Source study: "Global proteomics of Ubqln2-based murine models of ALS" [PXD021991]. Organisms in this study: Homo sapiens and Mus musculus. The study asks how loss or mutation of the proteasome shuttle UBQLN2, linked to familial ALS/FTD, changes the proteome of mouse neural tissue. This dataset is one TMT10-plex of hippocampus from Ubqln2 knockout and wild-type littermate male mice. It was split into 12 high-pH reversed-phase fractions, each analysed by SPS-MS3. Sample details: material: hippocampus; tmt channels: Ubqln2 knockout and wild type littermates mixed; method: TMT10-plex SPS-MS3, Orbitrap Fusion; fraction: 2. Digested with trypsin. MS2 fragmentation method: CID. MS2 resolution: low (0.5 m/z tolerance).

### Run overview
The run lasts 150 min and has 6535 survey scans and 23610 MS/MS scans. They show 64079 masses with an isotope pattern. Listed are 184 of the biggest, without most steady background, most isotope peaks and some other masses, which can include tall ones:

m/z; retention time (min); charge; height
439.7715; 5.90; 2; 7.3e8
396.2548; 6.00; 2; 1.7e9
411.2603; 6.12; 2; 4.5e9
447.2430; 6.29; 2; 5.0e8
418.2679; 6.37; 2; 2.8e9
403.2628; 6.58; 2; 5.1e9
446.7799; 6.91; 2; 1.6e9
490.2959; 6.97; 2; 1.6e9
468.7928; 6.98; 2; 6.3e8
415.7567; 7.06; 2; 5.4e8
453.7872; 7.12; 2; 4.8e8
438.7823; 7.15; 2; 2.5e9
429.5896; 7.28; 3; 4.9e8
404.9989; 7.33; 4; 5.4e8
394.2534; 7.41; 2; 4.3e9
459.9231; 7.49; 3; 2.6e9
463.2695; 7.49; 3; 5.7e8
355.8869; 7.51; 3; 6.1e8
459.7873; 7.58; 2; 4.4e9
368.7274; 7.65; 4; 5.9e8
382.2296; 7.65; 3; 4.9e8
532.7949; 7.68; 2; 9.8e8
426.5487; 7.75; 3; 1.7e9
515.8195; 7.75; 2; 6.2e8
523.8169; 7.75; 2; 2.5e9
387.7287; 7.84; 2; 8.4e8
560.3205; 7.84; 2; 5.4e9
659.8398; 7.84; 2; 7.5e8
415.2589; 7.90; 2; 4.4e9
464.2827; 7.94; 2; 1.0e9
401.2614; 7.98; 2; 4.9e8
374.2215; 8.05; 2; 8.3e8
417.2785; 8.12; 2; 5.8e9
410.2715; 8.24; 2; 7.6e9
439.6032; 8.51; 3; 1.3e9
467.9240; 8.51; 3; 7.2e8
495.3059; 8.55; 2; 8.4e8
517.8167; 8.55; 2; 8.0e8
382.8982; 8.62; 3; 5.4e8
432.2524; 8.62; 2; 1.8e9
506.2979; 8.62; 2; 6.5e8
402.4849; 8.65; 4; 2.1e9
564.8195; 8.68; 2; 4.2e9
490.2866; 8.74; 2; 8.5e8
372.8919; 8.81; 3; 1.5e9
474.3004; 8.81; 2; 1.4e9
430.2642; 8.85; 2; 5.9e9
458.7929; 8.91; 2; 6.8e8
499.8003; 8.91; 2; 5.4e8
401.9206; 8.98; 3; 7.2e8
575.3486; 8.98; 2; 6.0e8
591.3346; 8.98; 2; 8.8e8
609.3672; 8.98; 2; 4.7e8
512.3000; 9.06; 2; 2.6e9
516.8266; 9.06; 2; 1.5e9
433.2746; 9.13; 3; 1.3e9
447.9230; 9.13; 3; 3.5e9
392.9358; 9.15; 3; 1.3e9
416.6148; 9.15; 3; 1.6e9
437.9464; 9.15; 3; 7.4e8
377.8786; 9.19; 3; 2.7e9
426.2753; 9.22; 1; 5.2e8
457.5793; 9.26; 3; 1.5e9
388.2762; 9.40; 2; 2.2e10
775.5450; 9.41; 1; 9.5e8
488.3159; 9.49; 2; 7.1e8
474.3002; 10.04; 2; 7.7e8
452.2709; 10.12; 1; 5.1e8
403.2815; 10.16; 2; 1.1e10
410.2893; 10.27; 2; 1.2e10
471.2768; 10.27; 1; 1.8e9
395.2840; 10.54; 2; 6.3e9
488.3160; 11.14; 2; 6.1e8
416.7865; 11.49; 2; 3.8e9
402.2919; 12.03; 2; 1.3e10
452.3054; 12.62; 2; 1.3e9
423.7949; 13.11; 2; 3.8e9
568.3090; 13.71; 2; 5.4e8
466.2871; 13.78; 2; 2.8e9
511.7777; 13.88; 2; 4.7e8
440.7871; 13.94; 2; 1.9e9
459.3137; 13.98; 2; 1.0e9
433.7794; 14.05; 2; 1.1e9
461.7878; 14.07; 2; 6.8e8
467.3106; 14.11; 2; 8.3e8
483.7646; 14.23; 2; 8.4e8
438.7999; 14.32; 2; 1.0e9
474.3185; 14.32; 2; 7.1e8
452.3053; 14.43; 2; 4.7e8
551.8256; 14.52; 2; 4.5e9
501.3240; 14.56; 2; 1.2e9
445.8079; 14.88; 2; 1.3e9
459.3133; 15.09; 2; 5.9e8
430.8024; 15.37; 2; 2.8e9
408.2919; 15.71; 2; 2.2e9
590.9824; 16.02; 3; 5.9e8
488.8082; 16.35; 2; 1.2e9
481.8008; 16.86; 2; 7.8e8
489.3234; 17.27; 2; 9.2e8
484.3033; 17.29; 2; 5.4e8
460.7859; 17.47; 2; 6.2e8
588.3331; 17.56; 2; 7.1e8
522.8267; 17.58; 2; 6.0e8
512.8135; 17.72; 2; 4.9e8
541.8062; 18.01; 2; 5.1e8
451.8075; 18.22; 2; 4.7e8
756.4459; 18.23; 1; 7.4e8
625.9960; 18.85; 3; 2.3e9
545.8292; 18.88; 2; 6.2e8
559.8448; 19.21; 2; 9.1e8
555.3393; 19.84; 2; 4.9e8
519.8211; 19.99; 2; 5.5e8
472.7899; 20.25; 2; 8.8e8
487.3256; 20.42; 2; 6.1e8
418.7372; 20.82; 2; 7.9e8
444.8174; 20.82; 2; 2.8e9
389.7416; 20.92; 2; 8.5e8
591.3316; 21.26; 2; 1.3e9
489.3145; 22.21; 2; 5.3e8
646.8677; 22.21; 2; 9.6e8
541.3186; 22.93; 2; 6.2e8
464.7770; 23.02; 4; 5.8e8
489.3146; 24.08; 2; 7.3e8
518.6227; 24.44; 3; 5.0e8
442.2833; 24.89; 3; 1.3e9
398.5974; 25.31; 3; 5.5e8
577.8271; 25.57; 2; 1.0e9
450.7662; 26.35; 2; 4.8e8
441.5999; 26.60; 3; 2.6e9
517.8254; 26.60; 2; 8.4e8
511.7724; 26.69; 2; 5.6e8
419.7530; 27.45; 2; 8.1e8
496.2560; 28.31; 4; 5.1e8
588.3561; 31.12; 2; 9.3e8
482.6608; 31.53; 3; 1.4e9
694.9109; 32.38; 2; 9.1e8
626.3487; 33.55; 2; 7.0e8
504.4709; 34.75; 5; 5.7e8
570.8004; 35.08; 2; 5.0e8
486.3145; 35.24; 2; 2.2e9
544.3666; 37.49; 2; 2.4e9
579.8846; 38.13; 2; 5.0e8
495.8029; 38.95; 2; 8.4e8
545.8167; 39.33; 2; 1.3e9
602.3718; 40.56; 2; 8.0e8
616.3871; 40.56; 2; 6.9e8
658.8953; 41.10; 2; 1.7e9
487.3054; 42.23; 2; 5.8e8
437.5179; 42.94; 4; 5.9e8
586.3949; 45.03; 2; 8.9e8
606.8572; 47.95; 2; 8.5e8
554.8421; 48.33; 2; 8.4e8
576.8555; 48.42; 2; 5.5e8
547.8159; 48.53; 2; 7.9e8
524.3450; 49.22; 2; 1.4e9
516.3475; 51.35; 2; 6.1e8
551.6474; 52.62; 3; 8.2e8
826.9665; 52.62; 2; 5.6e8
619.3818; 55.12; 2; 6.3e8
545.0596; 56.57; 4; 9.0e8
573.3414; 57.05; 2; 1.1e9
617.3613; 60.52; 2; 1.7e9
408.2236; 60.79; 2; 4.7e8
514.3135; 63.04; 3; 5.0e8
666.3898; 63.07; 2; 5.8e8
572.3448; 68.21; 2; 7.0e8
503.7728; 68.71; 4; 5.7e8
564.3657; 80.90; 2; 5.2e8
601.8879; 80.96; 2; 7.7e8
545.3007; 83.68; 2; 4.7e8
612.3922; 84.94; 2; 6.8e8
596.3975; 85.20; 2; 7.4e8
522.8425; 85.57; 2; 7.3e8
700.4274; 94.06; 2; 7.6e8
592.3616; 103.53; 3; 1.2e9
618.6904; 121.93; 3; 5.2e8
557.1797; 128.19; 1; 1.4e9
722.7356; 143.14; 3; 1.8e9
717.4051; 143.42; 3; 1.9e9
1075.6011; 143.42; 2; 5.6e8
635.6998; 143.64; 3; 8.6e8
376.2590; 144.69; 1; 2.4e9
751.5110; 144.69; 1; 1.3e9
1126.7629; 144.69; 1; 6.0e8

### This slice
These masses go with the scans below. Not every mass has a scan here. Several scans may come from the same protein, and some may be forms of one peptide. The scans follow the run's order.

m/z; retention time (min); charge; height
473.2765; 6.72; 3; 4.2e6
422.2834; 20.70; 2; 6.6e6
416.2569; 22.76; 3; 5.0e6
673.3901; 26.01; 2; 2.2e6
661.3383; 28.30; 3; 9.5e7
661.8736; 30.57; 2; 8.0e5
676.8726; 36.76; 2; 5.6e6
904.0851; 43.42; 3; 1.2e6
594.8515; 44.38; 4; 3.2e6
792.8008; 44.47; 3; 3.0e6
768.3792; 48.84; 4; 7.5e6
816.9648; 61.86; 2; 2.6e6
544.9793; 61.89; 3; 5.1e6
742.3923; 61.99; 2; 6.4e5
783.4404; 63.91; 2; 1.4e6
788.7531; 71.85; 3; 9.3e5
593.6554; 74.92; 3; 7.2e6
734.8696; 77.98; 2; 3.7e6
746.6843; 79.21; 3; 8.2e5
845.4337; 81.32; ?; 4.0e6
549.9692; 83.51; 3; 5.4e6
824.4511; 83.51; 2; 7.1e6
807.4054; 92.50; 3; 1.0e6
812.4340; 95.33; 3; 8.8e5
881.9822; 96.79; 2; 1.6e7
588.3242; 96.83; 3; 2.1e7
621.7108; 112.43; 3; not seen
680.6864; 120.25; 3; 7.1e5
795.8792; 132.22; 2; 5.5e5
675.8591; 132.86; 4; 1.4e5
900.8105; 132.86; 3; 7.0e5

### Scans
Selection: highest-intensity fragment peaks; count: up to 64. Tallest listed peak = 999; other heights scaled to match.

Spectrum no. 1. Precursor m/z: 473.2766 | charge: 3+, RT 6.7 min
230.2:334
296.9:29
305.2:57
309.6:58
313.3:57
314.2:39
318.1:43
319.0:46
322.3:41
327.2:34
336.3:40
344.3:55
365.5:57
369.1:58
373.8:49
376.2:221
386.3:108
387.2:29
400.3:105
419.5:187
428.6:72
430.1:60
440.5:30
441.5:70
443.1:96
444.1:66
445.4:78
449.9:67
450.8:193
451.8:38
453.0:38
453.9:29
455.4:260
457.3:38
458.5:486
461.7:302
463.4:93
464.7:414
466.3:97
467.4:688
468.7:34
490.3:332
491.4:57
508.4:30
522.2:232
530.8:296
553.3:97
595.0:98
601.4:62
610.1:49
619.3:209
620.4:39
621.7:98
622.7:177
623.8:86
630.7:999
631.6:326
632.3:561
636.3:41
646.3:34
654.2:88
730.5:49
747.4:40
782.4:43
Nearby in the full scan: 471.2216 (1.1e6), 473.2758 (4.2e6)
Peak assignments: 376.2 (y1); 386.3 (b1); 387.2 (b1 M+1); 400.3 (b5^2); 464.7 (b6^2); 466.3 (b2-17); 467.4 (p-18^3); 490.3 (y2); 491.4 (y2 M+1); 522.2 (b7^2); 553.3 (b3-17); 601.4 (y3-18); 619.3 (y3); 620.4 (y3 M+1); 747.4 (y4)
Call: (tmt)-RPSTQENK(tmt) (prob. 0.99)
Source protein: Pecanex-like protein 4 (Pcnx4, Q3UVY5)

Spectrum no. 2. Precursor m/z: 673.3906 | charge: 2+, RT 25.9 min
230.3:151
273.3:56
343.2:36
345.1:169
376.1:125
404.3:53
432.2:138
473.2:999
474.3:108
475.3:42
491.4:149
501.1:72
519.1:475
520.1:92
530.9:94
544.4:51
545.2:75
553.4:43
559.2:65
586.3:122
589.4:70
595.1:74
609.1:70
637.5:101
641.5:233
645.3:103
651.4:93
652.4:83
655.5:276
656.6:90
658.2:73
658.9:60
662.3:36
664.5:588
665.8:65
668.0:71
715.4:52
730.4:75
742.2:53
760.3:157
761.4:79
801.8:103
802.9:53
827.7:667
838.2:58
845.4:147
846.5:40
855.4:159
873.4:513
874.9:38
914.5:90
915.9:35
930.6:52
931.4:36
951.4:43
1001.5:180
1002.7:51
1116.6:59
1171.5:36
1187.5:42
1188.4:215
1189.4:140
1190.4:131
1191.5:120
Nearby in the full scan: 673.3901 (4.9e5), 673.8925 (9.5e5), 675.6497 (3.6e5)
Peak assignments: 345.1 (b1); 376.1 (y1); 432.2 (b2); 473.2 (y2); 474.3 (y2 M+1); 519.1 (b3); 520.1 (b3 M+1); 586.3 (y3); 645.3 (a5); 664.5 (p-18^2); 730.4 (y5); 742.2 (b6-18); 760.3 (b6); 761.4 (b6 M+1); 845.4 (a7); 855.4 (b7-18); 873.4 (b7); 914.5 (y7); 1001.5 (y8); 1002.7 (y8 M+1)
Call: (tmt)-DSSPGSLPK(tmt) (prob. 0.99)
Source protein: Probable ATP-dependent RNA helicase DDX20 (Ddx20, Q9JJY4)

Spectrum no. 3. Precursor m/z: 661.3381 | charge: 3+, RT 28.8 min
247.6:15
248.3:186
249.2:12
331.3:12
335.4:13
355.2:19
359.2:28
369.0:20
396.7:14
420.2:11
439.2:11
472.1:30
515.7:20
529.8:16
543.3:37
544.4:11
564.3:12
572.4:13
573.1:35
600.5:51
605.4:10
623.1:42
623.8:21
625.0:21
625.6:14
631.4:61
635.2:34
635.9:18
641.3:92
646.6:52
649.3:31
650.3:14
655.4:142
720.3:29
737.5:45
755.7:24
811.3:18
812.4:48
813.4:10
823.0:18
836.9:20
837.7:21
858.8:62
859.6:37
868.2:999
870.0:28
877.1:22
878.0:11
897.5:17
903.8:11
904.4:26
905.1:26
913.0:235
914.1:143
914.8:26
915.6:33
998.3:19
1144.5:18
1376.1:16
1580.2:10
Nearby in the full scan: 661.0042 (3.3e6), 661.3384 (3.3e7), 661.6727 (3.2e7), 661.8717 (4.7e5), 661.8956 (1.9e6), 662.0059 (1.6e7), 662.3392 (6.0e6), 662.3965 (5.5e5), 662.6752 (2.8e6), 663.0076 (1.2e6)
Peak assignments: no ion series assigned
Call: none found

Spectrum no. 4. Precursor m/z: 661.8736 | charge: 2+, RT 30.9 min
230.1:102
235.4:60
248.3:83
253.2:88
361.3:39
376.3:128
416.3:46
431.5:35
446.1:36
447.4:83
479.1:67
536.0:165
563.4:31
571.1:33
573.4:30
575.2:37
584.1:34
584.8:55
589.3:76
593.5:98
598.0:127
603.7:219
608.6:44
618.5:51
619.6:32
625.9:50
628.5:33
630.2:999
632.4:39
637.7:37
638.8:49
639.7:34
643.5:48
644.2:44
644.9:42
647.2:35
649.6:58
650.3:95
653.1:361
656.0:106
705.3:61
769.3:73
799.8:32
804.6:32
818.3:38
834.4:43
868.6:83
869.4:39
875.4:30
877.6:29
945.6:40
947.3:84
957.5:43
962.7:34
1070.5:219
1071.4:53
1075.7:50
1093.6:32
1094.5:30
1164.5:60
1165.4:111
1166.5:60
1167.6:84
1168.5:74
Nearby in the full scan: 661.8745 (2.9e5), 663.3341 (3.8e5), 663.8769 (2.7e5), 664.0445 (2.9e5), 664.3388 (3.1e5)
Peak assignments: 361.3 (b1); 376.3 (y1); 618.5 (y3); 653.1 (p-18^2); 705.3 (b4); 818.3 (b5); 834.4 (y5); 945.6 (y6-17); 947.3 (b6); 962.7 (y6)
Call: (tmt)-MQSEIEK(tmt) (prob. 0.90)
Source protein: Neuron navigator 2 (NAV2, Q8IVL1, Homo sapiens)

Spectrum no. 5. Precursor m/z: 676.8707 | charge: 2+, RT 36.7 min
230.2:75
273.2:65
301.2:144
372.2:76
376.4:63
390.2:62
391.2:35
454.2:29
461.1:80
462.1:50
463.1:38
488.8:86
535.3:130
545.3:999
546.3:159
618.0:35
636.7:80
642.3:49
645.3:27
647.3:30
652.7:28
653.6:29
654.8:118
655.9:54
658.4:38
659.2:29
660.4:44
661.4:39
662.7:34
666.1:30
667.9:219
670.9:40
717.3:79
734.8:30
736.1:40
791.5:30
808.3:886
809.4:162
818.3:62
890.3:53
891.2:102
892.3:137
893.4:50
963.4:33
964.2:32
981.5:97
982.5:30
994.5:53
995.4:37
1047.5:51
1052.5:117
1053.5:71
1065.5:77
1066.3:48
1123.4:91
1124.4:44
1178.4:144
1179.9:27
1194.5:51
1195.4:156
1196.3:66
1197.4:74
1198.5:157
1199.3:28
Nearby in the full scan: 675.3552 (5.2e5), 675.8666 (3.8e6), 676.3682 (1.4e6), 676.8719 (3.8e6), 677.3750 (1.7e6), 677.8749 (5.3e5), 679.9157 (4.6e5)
Peak assignments: 301.2 (b1); 372.2 (b2); 535.3 (b3); 545.3 (y5); 546.3 (y5 M+1); 642.3 (y6-18); 660.4 (y6); 667.9 (p-18^2); 717.3 (y7); 808.3 (b6); 809.4 (b6 M+1); 818.3 (y8); 963.4 (y9-18); 981.5 (y9); 982.5 (y9 M+1); 994.5 (b8); 995.4 (b8 M+1); 1047.5 (b9-18); 1052.5 (y10); 1053.5 (y10 M+1); 1065.5 (b9); 1066.3 (b9 M+1)
Call: (tmt)-AAYTGDVSALR (prob. 0.99)
Source protein: Glutaminase kidney isoform, mitochondrial (Gls, D3Z7P3)

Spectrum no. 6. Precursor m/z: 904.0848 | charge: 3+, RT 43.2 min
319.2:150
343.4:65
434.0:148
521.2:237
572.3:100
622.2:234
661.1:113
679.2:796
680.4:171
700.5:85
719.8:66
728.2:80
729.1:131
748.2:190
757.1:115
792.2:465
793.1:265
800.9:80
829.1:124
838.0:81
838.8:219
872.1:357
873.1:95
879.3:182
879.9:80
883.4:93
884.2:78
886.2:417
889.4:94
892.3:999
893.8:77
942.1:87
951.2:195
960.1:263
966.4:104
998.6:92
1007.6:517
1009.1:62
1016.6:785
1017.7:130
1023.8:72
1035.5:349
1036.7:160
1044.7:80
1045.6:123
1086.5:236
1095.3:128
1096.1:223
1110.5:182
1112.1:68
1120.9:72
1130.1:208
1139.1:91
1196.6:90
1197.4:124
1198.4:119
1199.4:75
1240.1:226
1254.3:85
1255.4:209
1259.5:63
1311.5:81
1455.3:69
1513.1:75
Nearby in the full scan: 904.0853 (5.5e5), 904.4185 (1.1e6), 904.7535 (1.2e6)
Peak assignments: 319.2 (y3); 343.4 (b1); 434.0 (y4); 521.2 (y5); 572.3 (b4); 622.2 (y6); 679.2 (y7); 680.4 (y7 M+1); 700.5 (y14^2); 728.2 (b15^2); 729.1 (y15^2); 757.1 (y16^2 or b16^2); 792.2 (y8); 793.1 (y8 M+1); 800.9 (y17^2); 838.8 (b17^2); 879.3 (b7); 889.4 (y9-18); 960.1 (b19^2 or y21^2); 966.4 (b8); 1007.6 (b20-18^2); 1016.6 (b20^2); 1035.5 (y10); 1086.5 (b22-18^2); 1095.3 (b22^2); 1110.5 (b10); 1130.1 (b23-18^2); 1139.1 (b23^2); 1196.6 (b24^2); 1197.4 (b11); 1240.1 (b25^2); 1255.4 (y12); 1259.5 (b26-18^2); 1311.5 (b13)
Call: (tmt)-IGTAGYSSGSSGGGSGYQDLGTSDSGR (prob. 0.99)
Source protein: Leucine zipper putative tumor suppressor 3 (Lzts3, A2AHG0)

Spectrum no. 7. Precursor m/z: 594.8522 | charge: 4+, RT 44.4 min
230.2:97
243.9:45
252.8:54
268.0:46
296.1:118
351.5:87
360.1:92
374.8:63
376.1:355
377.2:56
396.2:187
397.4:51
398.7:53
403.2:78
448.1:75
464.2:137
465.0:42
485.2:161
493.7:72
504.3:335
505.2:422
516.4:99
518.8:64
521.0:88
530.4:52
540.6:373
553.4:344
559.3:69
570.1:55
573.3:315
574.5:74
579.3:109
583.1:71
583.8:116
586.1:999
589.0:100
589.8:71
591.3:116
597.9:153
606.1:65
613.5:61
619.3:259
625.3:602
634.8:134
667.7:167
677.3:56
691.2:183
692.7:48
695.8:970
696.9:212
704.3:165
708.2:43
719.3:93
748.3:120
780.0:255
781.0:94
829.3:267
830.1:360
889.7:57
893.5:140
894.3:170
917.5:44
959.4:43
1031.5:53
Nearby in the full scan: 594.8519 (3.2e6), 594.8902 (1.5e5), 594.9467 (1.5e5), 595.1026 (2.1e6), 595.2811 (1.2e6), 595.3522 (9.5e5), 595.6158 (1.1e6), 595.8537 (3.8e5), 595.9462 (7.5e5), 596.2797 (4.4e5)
Peak assignments: 252.8 (y2^2); 376.1 (y1); 377.2 (y1 M+1); 504.3 (y2); 591.3 (y3); 695.8 (b9^2); 719.3 (y4); 780.0 (b11^2); 829.3 (b12^2); 889.7 (y6); 893.5 (b13^2)
Call: (tmt)-ATGQSYK(tmt)PVPAVQSQK(tmt) (prob. 0.99)
Source protein: Calcium-dependent secretion activator 2 (Cadps2, Q8BYR5)

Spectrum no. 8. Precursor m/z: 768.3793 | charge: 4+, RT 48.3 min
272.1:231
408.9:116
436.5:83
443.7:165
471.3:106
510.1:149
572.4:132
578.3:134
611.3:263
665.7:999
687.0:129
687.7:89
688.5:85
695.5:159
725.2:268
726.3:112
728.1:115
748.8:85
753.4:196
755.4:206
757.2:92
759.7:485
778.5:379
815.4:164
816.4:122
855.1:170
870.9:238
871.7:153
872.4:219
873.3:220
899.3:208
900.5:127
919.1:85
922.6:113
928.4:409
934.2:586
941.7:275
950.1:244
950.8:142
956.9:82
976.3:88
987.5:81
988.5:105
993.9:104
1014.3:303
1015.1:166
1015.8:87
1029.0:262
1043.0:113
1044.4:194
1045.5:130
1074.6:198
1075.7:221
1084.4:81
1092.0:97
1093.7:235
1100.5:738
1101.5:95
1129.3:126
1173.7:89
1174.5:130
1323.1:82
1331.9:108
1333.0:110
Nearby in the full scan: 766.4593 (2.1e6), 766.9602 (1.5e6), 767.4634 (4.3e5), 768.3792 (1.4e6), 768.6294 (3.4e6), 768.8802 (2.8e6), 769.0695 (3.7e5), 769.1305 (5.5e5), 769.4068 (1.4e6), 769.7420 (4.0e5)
Peak assignments: 272.1 (y2); 471.3 (b2); 510.1 (y4); 572.4 (b3); 611.3 (y5); 665.7 (y12^2); 725.2 (y6); 726.3 (y6 M+1); 815.4 (b5); 870.9 (b13^2); 872.4 (y7); 899.3 (b14^2); 950.1 (b15^2); 987.5 (y8 or a7); 1014.3 (b16^2); 1044.4 (y9); 1045.5 (y9 M+1); 1100.5 (b18^2); 1173.7 (b19^2); 1331.9 (b22^2)
Call: (tmt)-LQTDQAEASRPQWGTQGDFNTTHPR (prob. 0.99)
Source protein: Calcium-dependent secretion activator 2 (Cadps2, Q8BYR5)

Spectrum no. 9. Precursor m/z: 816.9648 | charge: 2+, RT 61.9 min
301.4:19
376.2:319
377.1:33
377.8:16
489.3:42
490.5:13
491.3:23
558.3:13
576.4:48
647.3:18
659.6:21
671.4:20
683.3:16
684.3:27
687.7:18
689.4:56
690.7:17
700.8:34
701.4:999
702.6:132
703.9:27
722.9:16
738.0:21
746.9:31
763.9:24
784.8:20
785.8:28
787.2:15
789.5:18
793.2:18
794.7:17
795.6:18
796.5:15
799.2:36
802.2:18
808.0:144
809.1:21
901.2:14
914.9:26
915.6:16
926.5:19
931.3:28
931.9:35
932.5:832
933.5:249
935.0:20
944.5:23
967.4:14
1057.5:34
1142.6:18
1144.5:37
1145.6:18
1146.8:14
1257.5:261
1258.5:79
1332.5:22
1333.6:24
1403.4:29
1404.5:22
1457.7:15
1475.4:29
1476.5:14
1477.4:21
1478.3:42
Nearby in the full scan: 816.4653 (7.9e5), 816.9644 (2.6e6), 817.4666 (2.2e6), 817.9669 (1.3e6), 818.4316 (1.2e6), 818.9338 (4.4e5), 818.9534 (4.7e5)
Peak assignments: 376.2 (y1); 377.1 (y1 M+1); 489.3 (b3); 490.5 (b3 M+1); 491.3 (y2); 576.4 (b4); 671.4 (b5-18); 684.3 (y4-17); 689.4 (b5); 701.4 (y4); 702.6 (y4 M+1); 808.0 (p-18^2); 932.5 (b7); 933.5 (b7 M+1); 944.5 (y6); 1057.5 (y7); 1144.5 (y8); 1145.6 (y8 M+1); 1257.5 (b10); 1258.5 (b10 M+1); 1332.5 (y10)
Call: (tmt)-ASTSLQDPLDK(tmt) (prob. 0.99)
Source protein: Double-stranded RNA-binding protein Staufen homolog 2 (Stau2, Q8CJ67)

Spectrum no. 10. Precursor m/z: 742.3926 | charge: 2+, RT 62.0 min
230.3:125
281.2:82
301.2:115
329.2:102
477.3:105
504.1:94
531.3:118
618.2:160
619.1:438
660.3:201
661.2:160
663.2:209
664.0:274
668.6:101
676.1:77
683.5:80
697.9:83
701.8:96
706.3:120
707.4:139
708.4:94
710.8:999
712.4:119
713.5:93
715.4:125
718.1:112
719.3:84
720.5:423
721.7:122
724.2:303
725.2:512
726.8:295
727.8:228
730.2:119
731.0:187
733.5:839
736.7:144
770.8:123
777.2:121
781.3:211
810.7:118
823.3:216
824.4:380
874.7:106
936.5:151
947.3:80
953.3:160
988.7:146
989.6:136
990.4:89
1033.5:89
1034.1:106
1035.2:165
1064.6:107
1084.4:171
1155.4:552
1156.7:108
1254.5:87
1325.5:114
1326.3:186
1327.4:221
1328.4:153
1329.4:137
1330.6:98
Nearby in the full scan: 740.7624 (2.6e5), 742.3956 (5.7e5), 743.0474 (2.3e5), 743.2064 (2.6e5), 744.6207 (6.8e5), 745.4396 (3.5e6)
Peak assignments: 301.2 (a1); 329.2 (b1); 477.3 (y8^2); 531.3 (b3); 660.3 (b4); 733.5 (p-18^2); 823.3 (b5); 824.4 (y7); 936.5 (b6); 953.3 (y8); 1064.6 (b7); 1084.4 (y9); 1155.4 (y10)
Call: (tmt)-VAMEYLQSASR (prob. 0.99)
Source protein: Receptor-type tyrosine-protein phosphatase R (Ptprr, Q62132)

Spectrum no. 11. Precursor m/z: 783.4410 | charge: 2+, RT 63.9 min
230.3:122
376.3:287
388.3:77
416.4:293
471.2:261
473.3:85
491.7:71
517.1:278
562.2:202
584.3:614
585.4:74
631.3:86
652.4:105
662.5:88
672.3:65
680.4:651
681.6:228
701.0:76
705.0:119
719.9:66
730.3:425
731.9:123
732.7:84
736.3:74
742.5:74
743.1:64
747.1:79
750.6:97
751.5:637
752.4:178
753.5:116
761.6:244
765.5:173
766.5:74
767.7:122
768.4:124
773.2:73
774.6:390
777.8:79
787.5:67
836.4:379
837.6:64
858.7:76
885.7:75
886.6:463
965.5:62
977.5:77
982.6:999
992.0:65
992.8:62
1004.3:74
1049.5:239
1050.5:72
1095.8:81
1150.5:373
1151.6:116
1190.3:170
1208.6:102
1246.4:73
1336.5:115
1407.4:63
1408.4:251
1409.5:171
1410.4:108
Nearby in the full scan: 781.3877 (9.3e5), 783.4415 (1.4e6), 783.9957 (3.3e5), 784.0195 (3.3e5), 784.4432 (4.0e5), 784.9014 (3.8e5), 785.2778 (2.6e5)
Peak assignments: 376.3 (y1); 388.3 (a1); 416.4 (b1); 517.1 (b2); 562.2 (y3); 652.4 (a3); 662.5 (b3-18); 680.4 (b3); 730.3 (y5); 774.6 (p-18^2); 787.5 (y6); 836.4 (b5); 837.6 (b5 M+1); 886.6 (y7); 1004.3 (b7); 1049.5 (y8); 1050.5 (y8 M+1); 1150.5 (y9); 1151.6 (y9 M+1)
Call: (tmt)-WTYVGPAGEK(tmt) (prob. 0.99)
Source protein: Carbonic anhydrase 12 (Ca12, Q8CI85)

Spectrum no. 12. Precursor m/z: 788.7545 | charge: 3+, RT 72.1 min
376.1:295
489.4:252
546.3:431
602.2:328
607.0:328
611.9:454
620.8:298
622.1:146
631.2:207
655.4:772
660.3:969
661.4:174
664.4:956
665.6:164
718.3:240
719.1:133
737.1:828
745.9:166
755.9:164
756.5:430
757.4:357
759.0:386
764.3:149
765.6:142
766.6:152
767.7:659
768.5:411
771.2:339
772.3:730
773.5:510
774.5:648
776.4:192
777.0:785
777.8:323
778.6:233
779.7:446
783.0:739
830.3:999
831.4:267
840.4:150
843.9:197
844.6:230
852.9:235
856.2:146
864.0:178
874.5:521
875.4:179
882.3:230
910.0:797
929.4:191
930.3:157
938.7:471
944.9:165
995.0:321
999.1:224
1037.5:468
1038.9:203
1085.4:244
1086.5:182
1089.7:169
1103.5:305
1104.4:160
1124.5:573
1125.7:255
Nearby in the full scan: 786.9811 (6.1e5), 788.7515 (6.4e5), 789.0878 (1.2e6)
Peak assignments: 376.1 (y1); 489.4 (y2); 546.3 (y3); 602.2 (b3); 620.8 (b9^2); 631.2 (y9^2); 660.3 (y4); 661.4 (y4 M+1); 664.4 (b10^2); 718.3 (y11^2); 745.9 (b11^2); 767.7 (y12^2); 773.5 (y5); 783.0 (p-18^3); 830.3 (b5); 831.4 (b5 M+1); 843.9 (b13-18^2); 852.9 (b13^2); 874.5 (y6); 875.4 (y6 M+1); 910.0 (b14^2); 929.4 (b6 or b15-18^2); 938.7 (b15^2); 995.0 (b16^2); 1037.5 (y7); 1085.4 (b8-18); 1086.5 (b8-18 M+1); 1103.5 (b8); 1104.4 (b8 M+1); 1124.5 (y8); 1125.7 (y8 M+1)
Call: (tmt)-EQDIDVSSHSYTINGLK(tmt) (prob. 0.99)
Source protein: Neogenin (Neo1, P97798)

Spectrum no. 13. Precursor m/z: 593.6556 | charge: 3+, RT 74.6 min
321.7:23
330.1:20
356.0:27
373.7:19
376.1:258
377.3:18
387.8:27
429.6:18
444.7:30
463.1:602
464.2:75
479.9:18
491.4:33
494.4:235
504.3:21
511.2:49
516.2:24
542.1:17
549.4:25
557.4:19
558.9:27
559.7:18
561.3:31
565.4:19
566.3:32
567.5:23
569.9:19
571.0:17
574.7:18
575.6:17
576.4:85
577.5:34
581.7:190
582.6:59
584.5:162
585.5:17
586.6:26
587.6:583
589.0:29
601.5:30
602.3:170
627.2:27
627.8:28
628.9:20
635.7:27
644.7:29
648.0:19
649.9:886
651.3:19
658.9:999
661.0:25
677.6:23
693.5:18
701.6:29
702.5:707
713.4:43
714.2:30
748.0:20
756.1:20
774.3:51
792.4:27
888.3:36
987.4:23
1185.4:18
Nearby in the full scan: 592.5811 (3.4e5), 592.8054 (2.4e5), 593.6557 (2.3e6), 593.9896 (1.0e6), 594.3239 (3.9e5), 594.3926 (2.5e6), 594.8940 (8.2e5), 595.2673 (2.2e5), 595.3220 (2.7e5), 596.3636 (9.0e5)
Peak assignments: 376.1 (y1); 377.3 (y1 M+1); 444.7 (b5^2); 463.1 (y2 or a2); 491.4 (b2); 494.4 (b6^2 or y7-18^2); 576.4 (y3); 577.5 (y3 M+1); 587.6 (p-18^3); 602.3 (b8^2); 644.7 (y9^2); 649.9 (b9-18^2); 658.9 (b9^2); 702.5 (b10^2); 774.3 (b4); 792.4 (y5); 888.3 (b5); 987.4 (b6)
Call: (tmt)-NM(ox)PWNVDTLSK(tmt) (prob. 0.99)
Source protein: Hsp90 co-chaperone Cdc37 (Cdc37, Q61081)

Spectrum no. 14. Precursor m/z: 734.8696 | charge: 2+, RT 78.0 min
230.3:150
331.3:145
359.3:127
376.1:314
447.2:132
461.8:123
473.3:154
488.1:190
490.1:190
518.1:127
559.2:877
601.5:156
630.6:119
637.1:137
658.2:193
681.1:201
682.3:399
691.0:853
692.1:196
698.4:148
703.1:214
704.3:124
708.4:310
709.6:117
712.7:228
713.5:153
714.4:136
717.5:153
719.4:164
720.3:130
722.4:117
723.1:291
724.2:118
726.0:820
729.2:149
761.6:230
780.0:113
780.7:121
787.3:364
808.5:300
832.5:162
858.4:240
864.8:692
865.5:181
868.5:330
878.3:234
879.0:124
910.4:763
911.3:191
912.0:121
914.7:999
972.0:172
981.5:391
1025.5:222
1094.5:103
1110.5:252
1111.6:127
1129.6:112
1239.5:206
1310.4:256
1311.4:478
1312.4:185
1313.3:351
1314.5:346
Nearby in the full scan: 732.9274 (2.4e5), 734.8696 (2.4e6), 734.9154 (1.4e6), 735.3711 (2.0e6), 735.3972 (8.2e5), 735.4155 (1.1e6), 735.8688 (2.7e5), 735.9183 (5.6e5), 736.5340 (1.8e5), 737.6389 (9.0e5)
Peak assignments: 331.3 (a1); 359.3 (b1); 658.2 (b4); 682.3 (y6); 726.0 (p-18^2); 787.3 (b5); 858.4 (b6); 868.5 (y8); 981.5 (y9); 1110.5 (y10); 1111.6 (y10 M+1); 1129.6 (b9-18)
Call: (tmt)-EELGEAMSAFR (prob. 0.99)
Source protein: U8 snoRNA-decapping enzyme (Nudt16, Q6P3D0)

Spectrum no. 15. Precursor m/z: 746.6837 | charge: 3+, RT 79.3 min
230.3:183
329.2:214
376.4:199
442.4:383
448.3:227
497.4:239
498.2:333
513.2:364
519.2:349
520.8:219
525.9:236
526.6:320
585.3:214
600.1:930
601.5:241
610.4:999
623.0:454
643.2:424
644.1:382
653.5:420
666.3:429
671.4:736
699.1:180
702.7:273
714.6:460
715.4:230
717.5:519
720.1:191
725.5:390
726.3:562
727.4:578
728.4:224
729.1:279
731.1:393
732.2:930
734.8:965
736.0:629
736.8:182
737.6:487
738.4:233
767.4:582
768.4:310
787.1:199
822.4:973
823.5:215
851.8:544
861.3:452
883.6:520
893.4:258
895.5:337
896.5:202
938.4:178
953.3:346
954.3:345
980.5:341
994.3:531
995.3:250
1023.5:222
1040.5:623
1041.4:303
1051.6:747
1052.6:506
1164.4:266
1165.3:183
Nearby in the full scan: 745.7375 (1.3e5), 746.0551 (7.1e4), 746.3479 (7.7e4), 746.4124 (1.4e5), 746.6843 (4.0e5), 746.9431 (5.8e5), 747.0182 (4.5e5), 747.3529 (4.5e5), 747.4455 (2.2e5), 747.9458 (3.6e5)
Peak assignments: 448.3 (b6^2); 519.2 (y4); 520.8 (y9^2); 585.3 (b4-18 or y10-18^2); 600.1 (b9^2); 623.0 (y11^2); 643.2 (b10^2); 666.3 (y5); 727.4 (b12-18^2); 767.4 (y6); 768.4 (y6 M+1); 787.1 (b13^2); 895.5 (b6); 896.5 (b6 M+1); 953.3 (y8); 1040.5 (y9); 1041.4 (y9 M+1); 1051.6 (b8); 1052.6 (b8 M+1)
Call: (tmt)-MAGNEYVGFSN(deam)ATFQSER (prob. 0.75); or something else (prob. 0.25)
Source protein: Glutaminase kidney isoform, mitochondrial (Gls, D3Z7P3), if the peptide is right

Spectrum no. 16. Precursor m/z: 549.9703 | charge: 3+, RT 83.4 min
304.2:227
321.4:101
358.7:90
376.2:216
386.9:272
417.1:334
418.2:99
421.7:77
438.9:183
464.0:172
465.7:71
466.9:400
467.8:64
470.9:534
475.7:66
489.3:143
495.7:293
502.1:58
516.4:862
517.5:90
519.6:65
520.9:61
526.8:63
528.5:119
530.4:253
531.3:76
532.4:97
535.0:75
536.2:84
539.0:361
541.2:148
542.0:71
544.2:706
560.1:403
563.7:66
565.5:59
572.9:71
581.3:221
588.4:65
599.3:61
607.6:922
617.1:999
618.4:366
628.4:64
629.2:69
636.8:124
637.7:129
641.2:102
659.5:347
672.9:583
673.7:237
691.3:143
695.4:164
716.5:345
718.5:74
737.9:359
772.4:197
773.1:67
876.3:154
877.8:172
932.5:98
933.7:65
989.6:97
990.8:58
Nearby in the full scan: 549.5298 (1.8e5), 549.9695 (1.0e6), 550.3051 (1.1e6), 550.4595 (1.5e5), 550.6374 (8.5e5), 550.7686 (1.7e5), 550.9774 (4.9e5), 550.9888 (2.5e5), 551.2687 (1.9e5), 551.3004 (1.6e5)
Peak assignments: 304.2 (y2); 358.7 (y6^2); 417.1 (y3); 418.2 (y3 M+1); 438.9 (y7^2); 466.9 (b6^2); 495.7 (y8^2); 516.4 (b7^2); 530.4 (y4); 531.3 (y4 M+1); 544.2 (p-18^3); 560.1 (b8^2); 581.3 (y10^2); 588.4 (b3); 599.3 (y5-18); 607.6 (b9-18^2); 659.5 (b4); 672.9 (b10^2); 716.5 (y6); 772.4 (b5); 876.3 (y7); 932.5 (b6); 933.7 (b6 M+1); 989.6 (y8); 990.8 (y8 M+1)
Call: (tmt)-EQTALC(cam)VSILER (prob. 0.99)
Source protein: 26S proteasome non-ATPase regulatory subunit 5 (Psmd5, Q8BJY1)

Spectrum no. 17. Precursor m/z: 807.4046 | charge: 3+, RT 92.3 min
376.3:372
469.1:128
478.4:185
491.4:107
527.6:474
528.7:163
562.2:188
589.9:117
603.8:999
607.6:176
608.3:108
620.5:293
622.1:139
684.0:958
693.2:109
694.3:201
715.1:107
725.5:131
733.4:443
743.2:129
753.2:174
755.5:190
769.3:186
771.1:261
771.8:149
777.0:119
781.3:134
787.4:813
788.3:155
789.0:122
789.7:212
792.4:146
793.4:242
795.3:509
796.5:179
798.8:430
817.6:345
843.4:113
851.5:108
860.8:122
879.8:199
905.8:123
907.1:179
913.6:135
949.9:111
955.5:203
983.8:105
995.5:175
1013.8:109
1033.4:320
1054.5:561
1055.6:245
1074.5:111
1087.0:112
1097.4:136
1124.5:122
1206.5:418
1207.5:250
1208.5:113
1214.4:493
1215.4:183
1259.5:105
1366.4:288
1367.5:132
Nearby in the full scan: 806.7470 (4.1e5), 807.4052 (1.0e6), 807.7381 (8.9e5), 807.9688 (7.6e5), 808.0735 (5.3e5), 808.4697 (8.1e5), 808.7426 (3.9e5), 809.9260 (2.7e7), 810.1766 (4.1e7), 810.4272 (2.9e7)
Peak assignments: 376.3 (y1); 527.6 (b8^2); 562.2 (y2); 603.8 (y8^2); 684.0 (y9^2); 733.4 (y10^2); 769.3 (b5-18 or y11^2); 771.1 (b12^2); 787.4 (b5); 788.3 (b5 M+1); 817.6 (y12^2); 955.5 (b7); 995.5 (y6); 1054.5 (b8); 1055.6 (b8 M+1); 1206.5 (y8); 1207.5 (y8 M+1); 1214.4 (b9); 1215.4 (b9 M+1)
Call: (tmt)-EVESLPAVC(cam)PNDGC(cam)TWK(tmt) (prob. 0.99)
Source protein: TNF receptor-associated factor 2 (Traf2, P39429)

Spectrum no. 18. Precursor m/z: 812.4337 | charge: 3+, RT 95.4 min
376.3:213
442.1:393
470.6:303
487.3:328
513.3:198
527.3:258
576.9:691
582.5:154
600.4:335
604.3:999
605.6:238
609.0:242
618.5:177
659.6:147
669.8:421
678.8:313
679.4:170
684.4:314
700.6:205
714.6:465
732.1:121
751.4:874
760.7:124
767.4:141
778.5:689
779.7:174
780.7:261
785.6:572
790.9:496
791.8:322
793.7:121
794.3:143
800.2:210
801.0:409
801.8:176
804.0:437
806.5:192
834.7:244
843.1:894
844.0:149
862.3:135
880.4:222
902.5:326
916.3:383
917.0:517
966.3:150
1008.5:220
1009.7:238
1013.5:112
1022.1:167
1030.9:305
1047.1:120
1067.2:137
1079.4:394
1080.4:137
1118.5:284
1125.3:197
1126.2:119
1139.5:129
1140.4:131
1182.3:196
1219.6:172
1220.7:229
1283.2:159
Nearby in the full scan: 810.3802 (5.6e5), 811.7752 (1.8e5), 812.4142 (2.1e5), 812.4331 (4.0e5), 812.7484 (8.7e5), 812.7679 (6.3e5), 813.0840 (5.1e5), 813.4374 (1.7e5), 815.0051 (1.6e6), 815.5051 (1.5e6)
Peak assignments: 376.3 (y1); 604.3 (y3); 609.0 (y8^2); 659.6 (y9^2); 678.8 (b12^2); 714.6 (b13^2); 751.4 (y4); 778.5 (b14^2); 806.5 (p-18^3); 843.1 (b15^2); 862.3 (y5-18); 880.4 (y5); 902.5 (y15^2); 916.3 (b16^2); 1008.5 (y6); 1030.9 (b18^2); 1047.1 (y18^2); 1079.4 (y7); 1080.4 (y7 M+1); 1118.5 (b10); 1219.6 (b11)
Call: (tmt)-LTMGSVGSGVTHAQEFPMK(tmt) (prob. 0.99)
Source protein: Leucine zipper putative tumor suppressor 3 (Lzts3, A2AHG0)

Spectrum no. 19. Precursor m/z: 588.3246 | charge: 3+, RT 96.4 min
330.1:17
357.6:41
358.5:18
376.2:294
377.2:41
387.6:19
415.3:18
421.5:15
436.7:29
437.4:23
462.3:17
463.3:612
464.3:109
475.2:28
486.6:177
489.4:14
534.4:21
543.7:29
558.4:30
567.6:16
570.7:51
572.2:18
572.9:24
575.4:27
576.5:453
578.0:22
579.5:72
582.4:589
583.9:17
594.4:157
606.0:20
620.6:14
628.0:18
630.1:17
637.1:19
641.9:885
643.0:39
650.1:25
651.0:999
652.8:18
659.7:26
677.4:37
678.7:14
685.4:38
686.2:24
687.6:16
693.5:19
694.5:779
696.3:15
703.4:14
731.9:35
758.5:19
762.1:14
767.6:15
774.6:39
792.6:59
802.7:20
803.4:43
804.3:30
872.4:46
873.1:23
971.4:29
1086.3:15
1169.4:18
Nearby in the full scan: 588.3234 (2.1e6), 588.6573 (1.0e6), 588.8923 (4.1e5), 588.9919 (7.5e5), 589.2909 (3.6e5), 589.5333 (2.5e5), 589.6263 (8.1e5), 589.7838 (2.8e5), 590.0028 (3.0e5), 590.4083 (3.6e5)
Relative to scan 13, this peptide measures about 15.99 Da lighter. Recurring here: that scan's y1, y3 and y5. Moved by the same mass, divided by the ion's charge: that scan's b2 to 475.2, b5 to 872.4, b5^2 to 436.7, b6 to 971.4, b8^2 to 594.4.
Peak assignments: 376.2 (y1); 377.2 (y1 M+1); 436.7 (b5^2); 463.3 (y2); 464.3 (y2 M+1); 475.2 (b2); 486.6 (b6^2); 543.7 (b7^2); 558.4 (y3-18); 576.5 (y3); 582.4 (p-18^3); 594.4 (b8^2); 641.9 (b9-18^2); 651.0 (b9^2); 677.4 (y4); 685.4 (b10-18^2); 694.5 (b10^2); 792.6 (y5); 872.4 (b5); 971.4 (b6)
Call: (tmt)-NMPWNVDTLSK(tmt) (prob. 0.99)
Source protein: Hsp90 co-chaperone Cdc37 (Cdc37, Q61081)

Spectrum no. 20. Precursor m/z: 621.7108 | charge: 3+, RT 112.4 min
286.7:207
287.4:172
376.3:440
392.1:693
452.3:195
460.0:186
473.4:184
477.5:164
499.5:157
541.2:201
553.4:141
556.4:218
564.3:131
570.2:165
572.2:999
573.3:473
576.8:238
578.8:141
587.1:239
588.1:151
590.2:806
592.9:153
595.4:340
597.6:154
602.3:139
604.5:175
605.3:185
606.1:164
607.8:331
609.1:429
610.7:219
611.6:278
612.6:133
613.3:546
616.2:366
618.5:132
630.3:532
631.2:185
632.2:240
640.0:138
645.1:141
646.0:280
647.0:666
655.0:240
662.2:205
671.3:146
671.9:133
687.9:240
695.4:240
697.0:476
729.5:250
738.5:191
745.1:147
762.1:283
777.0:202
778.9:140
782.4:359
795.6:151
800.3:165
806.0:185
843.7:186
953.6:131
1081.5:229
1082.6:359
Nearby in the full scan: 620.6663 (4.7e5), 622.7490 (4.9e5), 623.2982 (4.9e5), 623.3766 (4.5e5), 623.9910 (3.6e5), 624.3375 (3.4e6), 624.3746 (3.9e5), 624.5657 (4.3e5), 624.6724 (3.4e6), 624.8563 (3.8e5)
Peak assignments: 286.7 (y3^2); 376.3 (y1); 477.5 (b7^2); 541.2 (b8^2); 572.2 (y3); 573.3 (y3 M+1); 590.2 (b9^2); 630.3 (b4); 631.2 (b4 M+1); 782.4 (y5); 953.6 (b7); 1081.5 (b8)
Call: (tmt)-LGVMPPEQPLPVK(tmt) (prob. 0.95)
Source protein: Phosphatidylinositide phosphatase SAC2 (Inpp5f, Q8CDA1)

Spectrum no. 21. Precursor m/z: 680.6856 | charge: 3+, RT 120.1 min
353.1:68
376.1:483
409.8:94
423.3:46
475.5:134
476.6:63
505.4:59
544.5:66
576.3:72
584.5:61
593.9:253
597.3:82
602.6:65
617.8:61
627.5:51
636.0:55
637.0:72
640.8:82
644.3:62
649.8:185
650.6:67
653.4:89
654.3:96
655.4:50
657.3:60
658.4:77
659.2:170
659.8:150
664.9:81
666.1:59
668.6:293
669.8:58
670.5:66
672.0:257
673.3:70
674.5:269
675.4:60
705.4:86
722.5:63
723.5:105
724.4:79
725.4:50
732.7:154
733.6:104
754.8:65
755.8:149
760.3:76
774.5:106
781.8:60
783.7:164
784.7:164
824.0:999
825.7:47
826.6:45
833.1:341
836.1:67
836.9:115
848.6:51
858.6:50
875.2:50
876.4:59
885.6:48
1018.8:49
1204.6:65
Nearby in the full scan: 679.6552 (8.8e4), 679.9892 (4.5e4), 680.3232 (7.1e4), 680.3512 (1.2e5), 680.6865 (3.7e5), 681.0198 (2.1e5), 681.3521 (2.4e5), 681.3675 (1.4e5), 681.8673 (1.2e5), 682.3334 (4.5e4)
Peak assignments: 376.1 (y1); 475.5 (y2); 659.2 (y9^2); 705.4 (y4-18); 723.5 (y4 or y10^2); 732.7 (b10^2); 774.5 (b11-18^2); 783.7 (b11^2); 824.0 (b12-18^2); 833.1 (b12^2); 848.6 (y12^2); 1204.6 (b8)
Call: (tmt)-DYSEMYSVIM(ox)TVK(tmt) (prob. 0.99)
Source protein: Sodium-dependent neutral amino acid transporter SLC6A17 (Slc6a17, Q8BJI1)

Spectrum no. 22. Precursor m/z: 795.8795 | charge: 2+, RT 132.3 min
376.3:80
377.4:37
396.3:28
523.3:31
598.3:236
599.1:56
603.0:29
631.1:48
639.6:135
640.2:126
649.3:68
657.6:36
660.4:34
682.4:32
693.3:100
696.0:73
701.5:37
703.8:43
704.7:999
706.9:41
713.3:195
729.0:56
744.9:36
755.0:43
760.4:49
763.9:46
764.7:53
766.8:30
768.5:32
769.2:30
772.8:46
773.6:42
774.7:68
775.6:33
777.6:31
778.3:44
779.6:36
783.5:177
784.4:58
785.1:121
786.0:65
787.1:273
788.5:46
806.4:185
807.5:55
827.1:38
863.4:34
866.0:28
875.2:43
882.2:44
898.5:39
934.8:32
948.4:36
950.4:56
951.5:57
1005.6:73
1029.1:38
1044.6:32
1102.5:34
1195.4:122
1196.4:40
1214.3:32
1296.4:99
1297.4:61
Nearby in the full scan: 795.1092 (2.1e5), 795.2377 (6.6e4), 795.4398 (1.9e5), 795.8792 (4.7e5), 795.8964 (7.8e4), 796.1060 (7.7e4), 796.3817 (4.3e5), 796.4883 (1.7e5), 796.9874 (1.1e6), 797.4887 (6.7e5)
Peak assignments: 693.3 (b4); 778.3 (a5); 785.1 (y7); 786.0 (y7 M+1); 787.1 (p-18^2); 806.4 (b5); 807.5 (b5 M+1); 863.4 (b6); 950.4 (b7); 1195.4 (b9); 1214.3 (y11); 1296.4 (b10); 1297.4 (b10 M+1)
Call: (tmt)-FGQMLGSNMTEF (prob. 0.99)
Source protein: Cytoplasmic dynein 1 heavy chain 1 (Dync1h1, Q9JHU4)

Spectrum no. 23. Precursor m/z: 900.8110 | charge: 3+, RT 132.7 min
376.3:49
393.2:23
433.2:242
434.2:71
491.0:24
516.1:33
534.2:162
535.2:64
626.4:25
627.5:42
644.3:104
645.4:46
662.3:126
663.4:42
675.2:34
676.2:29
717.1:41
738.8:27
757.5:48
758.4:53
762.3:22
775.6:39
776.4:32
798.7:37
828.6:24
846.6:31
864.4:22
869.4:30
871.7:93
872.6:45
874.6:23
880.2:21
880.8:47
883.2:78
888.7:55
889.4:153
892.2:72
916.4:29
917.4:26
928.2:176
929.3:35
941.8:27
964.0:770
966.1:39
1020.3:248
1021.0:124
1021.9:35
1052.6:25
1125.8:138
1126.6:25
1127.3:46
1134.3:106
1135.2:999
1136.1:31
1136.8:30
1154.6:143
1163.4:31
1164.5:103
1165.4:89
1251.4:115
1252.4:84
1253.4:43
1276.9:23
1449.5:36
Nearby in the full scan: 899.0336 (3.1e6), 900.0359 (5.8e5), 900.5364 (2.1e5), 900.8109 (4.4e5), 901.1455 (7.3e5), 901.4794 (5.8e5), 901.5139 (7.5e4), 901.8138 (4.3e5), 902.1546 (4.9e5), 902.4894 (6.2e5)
Peak assignments: 376.3 (y1); 393.2 (b1); 433.2 (y2); 434.2 (y2 M+1); 534.2 (y3); 535.2 (y3 M+1); 644.3 (y4-18); 662.3 (y4); 663.4 (y4 M+1); 757.5 (y5-18); 758.4 (y5-17); 871.7 (b12^2); 928.2 (b13^2); 1020.3 (b15^2); 1134.3 (b17^2); 1154.6 (y18^2); 1164.5 (b7); 1165.4 (b7 M+1)
Call: (tmt)-YPQC(cam)LC(cam)LSPTYELALQTGK(tmt) (prob. 0.99)
Source protein: ATP-dependent RNA helicase DDX19A (Ddx19a, Q61655) (or a close relative)

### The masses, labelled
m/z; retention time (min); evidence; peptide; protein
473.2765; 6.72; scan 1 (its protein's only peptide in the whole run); (tmt)-RPSTQENK(tmt); Pcnx4 (rests on one peptide)
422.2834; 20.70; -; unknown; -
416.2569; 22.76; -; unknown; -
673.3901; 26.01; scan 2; (tmt)-DSSPGSLPK(tmt); Ddx20
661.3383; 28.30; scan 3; unknown; -
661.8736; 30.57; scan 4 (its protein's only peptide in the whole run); (tmt)-MQSEIEK(tmt); NAV2 (rests on one peptide)
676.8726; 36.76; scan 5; (tmt)-AAYTGDVSALR; Gls
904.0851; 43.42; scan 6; (tmt)-IGTAGYSSGSSGGGSGYQDLGTSDSGR; Lzts3
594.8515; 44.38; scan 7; (tmt)-ATGQSYK(tmt)PVPAVQSQK(tmt); Cadps2
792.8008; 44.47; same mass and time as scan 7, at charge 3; (tmt)-ATGQSYK(tmt)PVPAVQSQK(tmt); Cadps2
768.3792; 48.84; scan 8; (tmt)-LQTDQAEASRPQWGTQGDFNTTHPR; Cadps2
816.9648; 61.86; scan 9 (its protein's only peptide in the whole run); (tmt)-ASTSLQDPLDK(tmt); Stau2 (rests on one peptide)
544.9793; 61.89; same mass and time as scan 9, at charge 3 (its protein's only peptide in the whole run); (tmt)-ASTSLQDPLDK(tmt); Stau2 (rests on one peptide)
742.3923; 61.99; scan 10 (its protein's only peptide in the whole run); (tmt)-VAMEYLQSASR; Ptprr (rests on one peptide)
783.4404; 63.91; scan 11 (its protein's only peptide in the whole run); (tmt)-WTYVGPAGEK(tmt); Ca12 (rests on one peptide)
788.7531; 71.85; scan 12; (tmt)-EQDIDVSSHSYTINGLK(tmt); Neo1
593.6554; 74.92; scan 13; (tmt)-NM(ox)PWNVDTLSK(tmt); Cdc37
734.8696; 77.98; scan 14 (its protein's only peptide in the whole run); (tmt)-EELGEAMSAFR; Nudt16 (rests on one peptide)
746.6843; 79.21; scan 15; (tmt)-MAGNEYVGFSN(deam)ATFQSER (uncertain); Gls, if the peptide is right
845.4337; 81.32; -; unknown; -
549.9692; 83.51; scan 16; (tmt)-EQTALC(cam)VSILER; Psmd5
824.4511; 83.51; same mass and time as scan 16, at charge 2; (tmt)-EQTALC(cam)VSILER; Psmd5
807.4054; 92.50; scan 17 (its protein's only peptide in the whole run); (tmt)-EVESLPAVC(cam)PNDGC(cam)TWK(tmt); Traf2 (rests on one peptide)
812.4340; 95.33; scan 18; (tmt)-LTMGSVGSGVTHAQEFPMK(tmt); Lzts3
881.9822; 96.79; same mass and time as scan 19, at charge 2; (tmt)-NMPWNVDTLSK(tmt); Cdc37
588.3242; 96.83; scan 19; (tmt)-NMPWNVDTLSK(tmt); Cdc37
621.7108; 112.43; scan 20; (tmt)-LGVMPPEQPLPVK(tmt); Inpp5f
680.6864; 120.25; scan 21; (tmt)-DYSEMYSVIM(ox)TVK(tmt); Slc6a17
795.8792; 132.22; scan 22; (tmt)-FGQMLGSNMTEF; Dync1h1
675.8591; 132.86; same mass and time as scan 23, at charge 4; (tmt)-YPQC(cam)LC(cam)LSPTYELALQTGK(tmt); Ddx19a (or a close relative)
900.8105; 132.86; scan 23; (tmt)-YPQC(cam)LC(cam)LSPTYELALQTGK(tmt); Ddx19a (or a close relative)

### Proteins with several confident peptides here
- Scans 6 and 18: 2 peptides of Leucine zipper putative tumor suppressor 3 (Lzts3, A2AHG0). These scans cover residues 65-83 and 281-307 of its 700 residues.
- Scans 7 and 8: 2 peptides of Calcium-dependent secretion activator 2 (Cadps2, Q8BYR5). These scans cover residues 401-425 and 592-607 of its 1297 residues.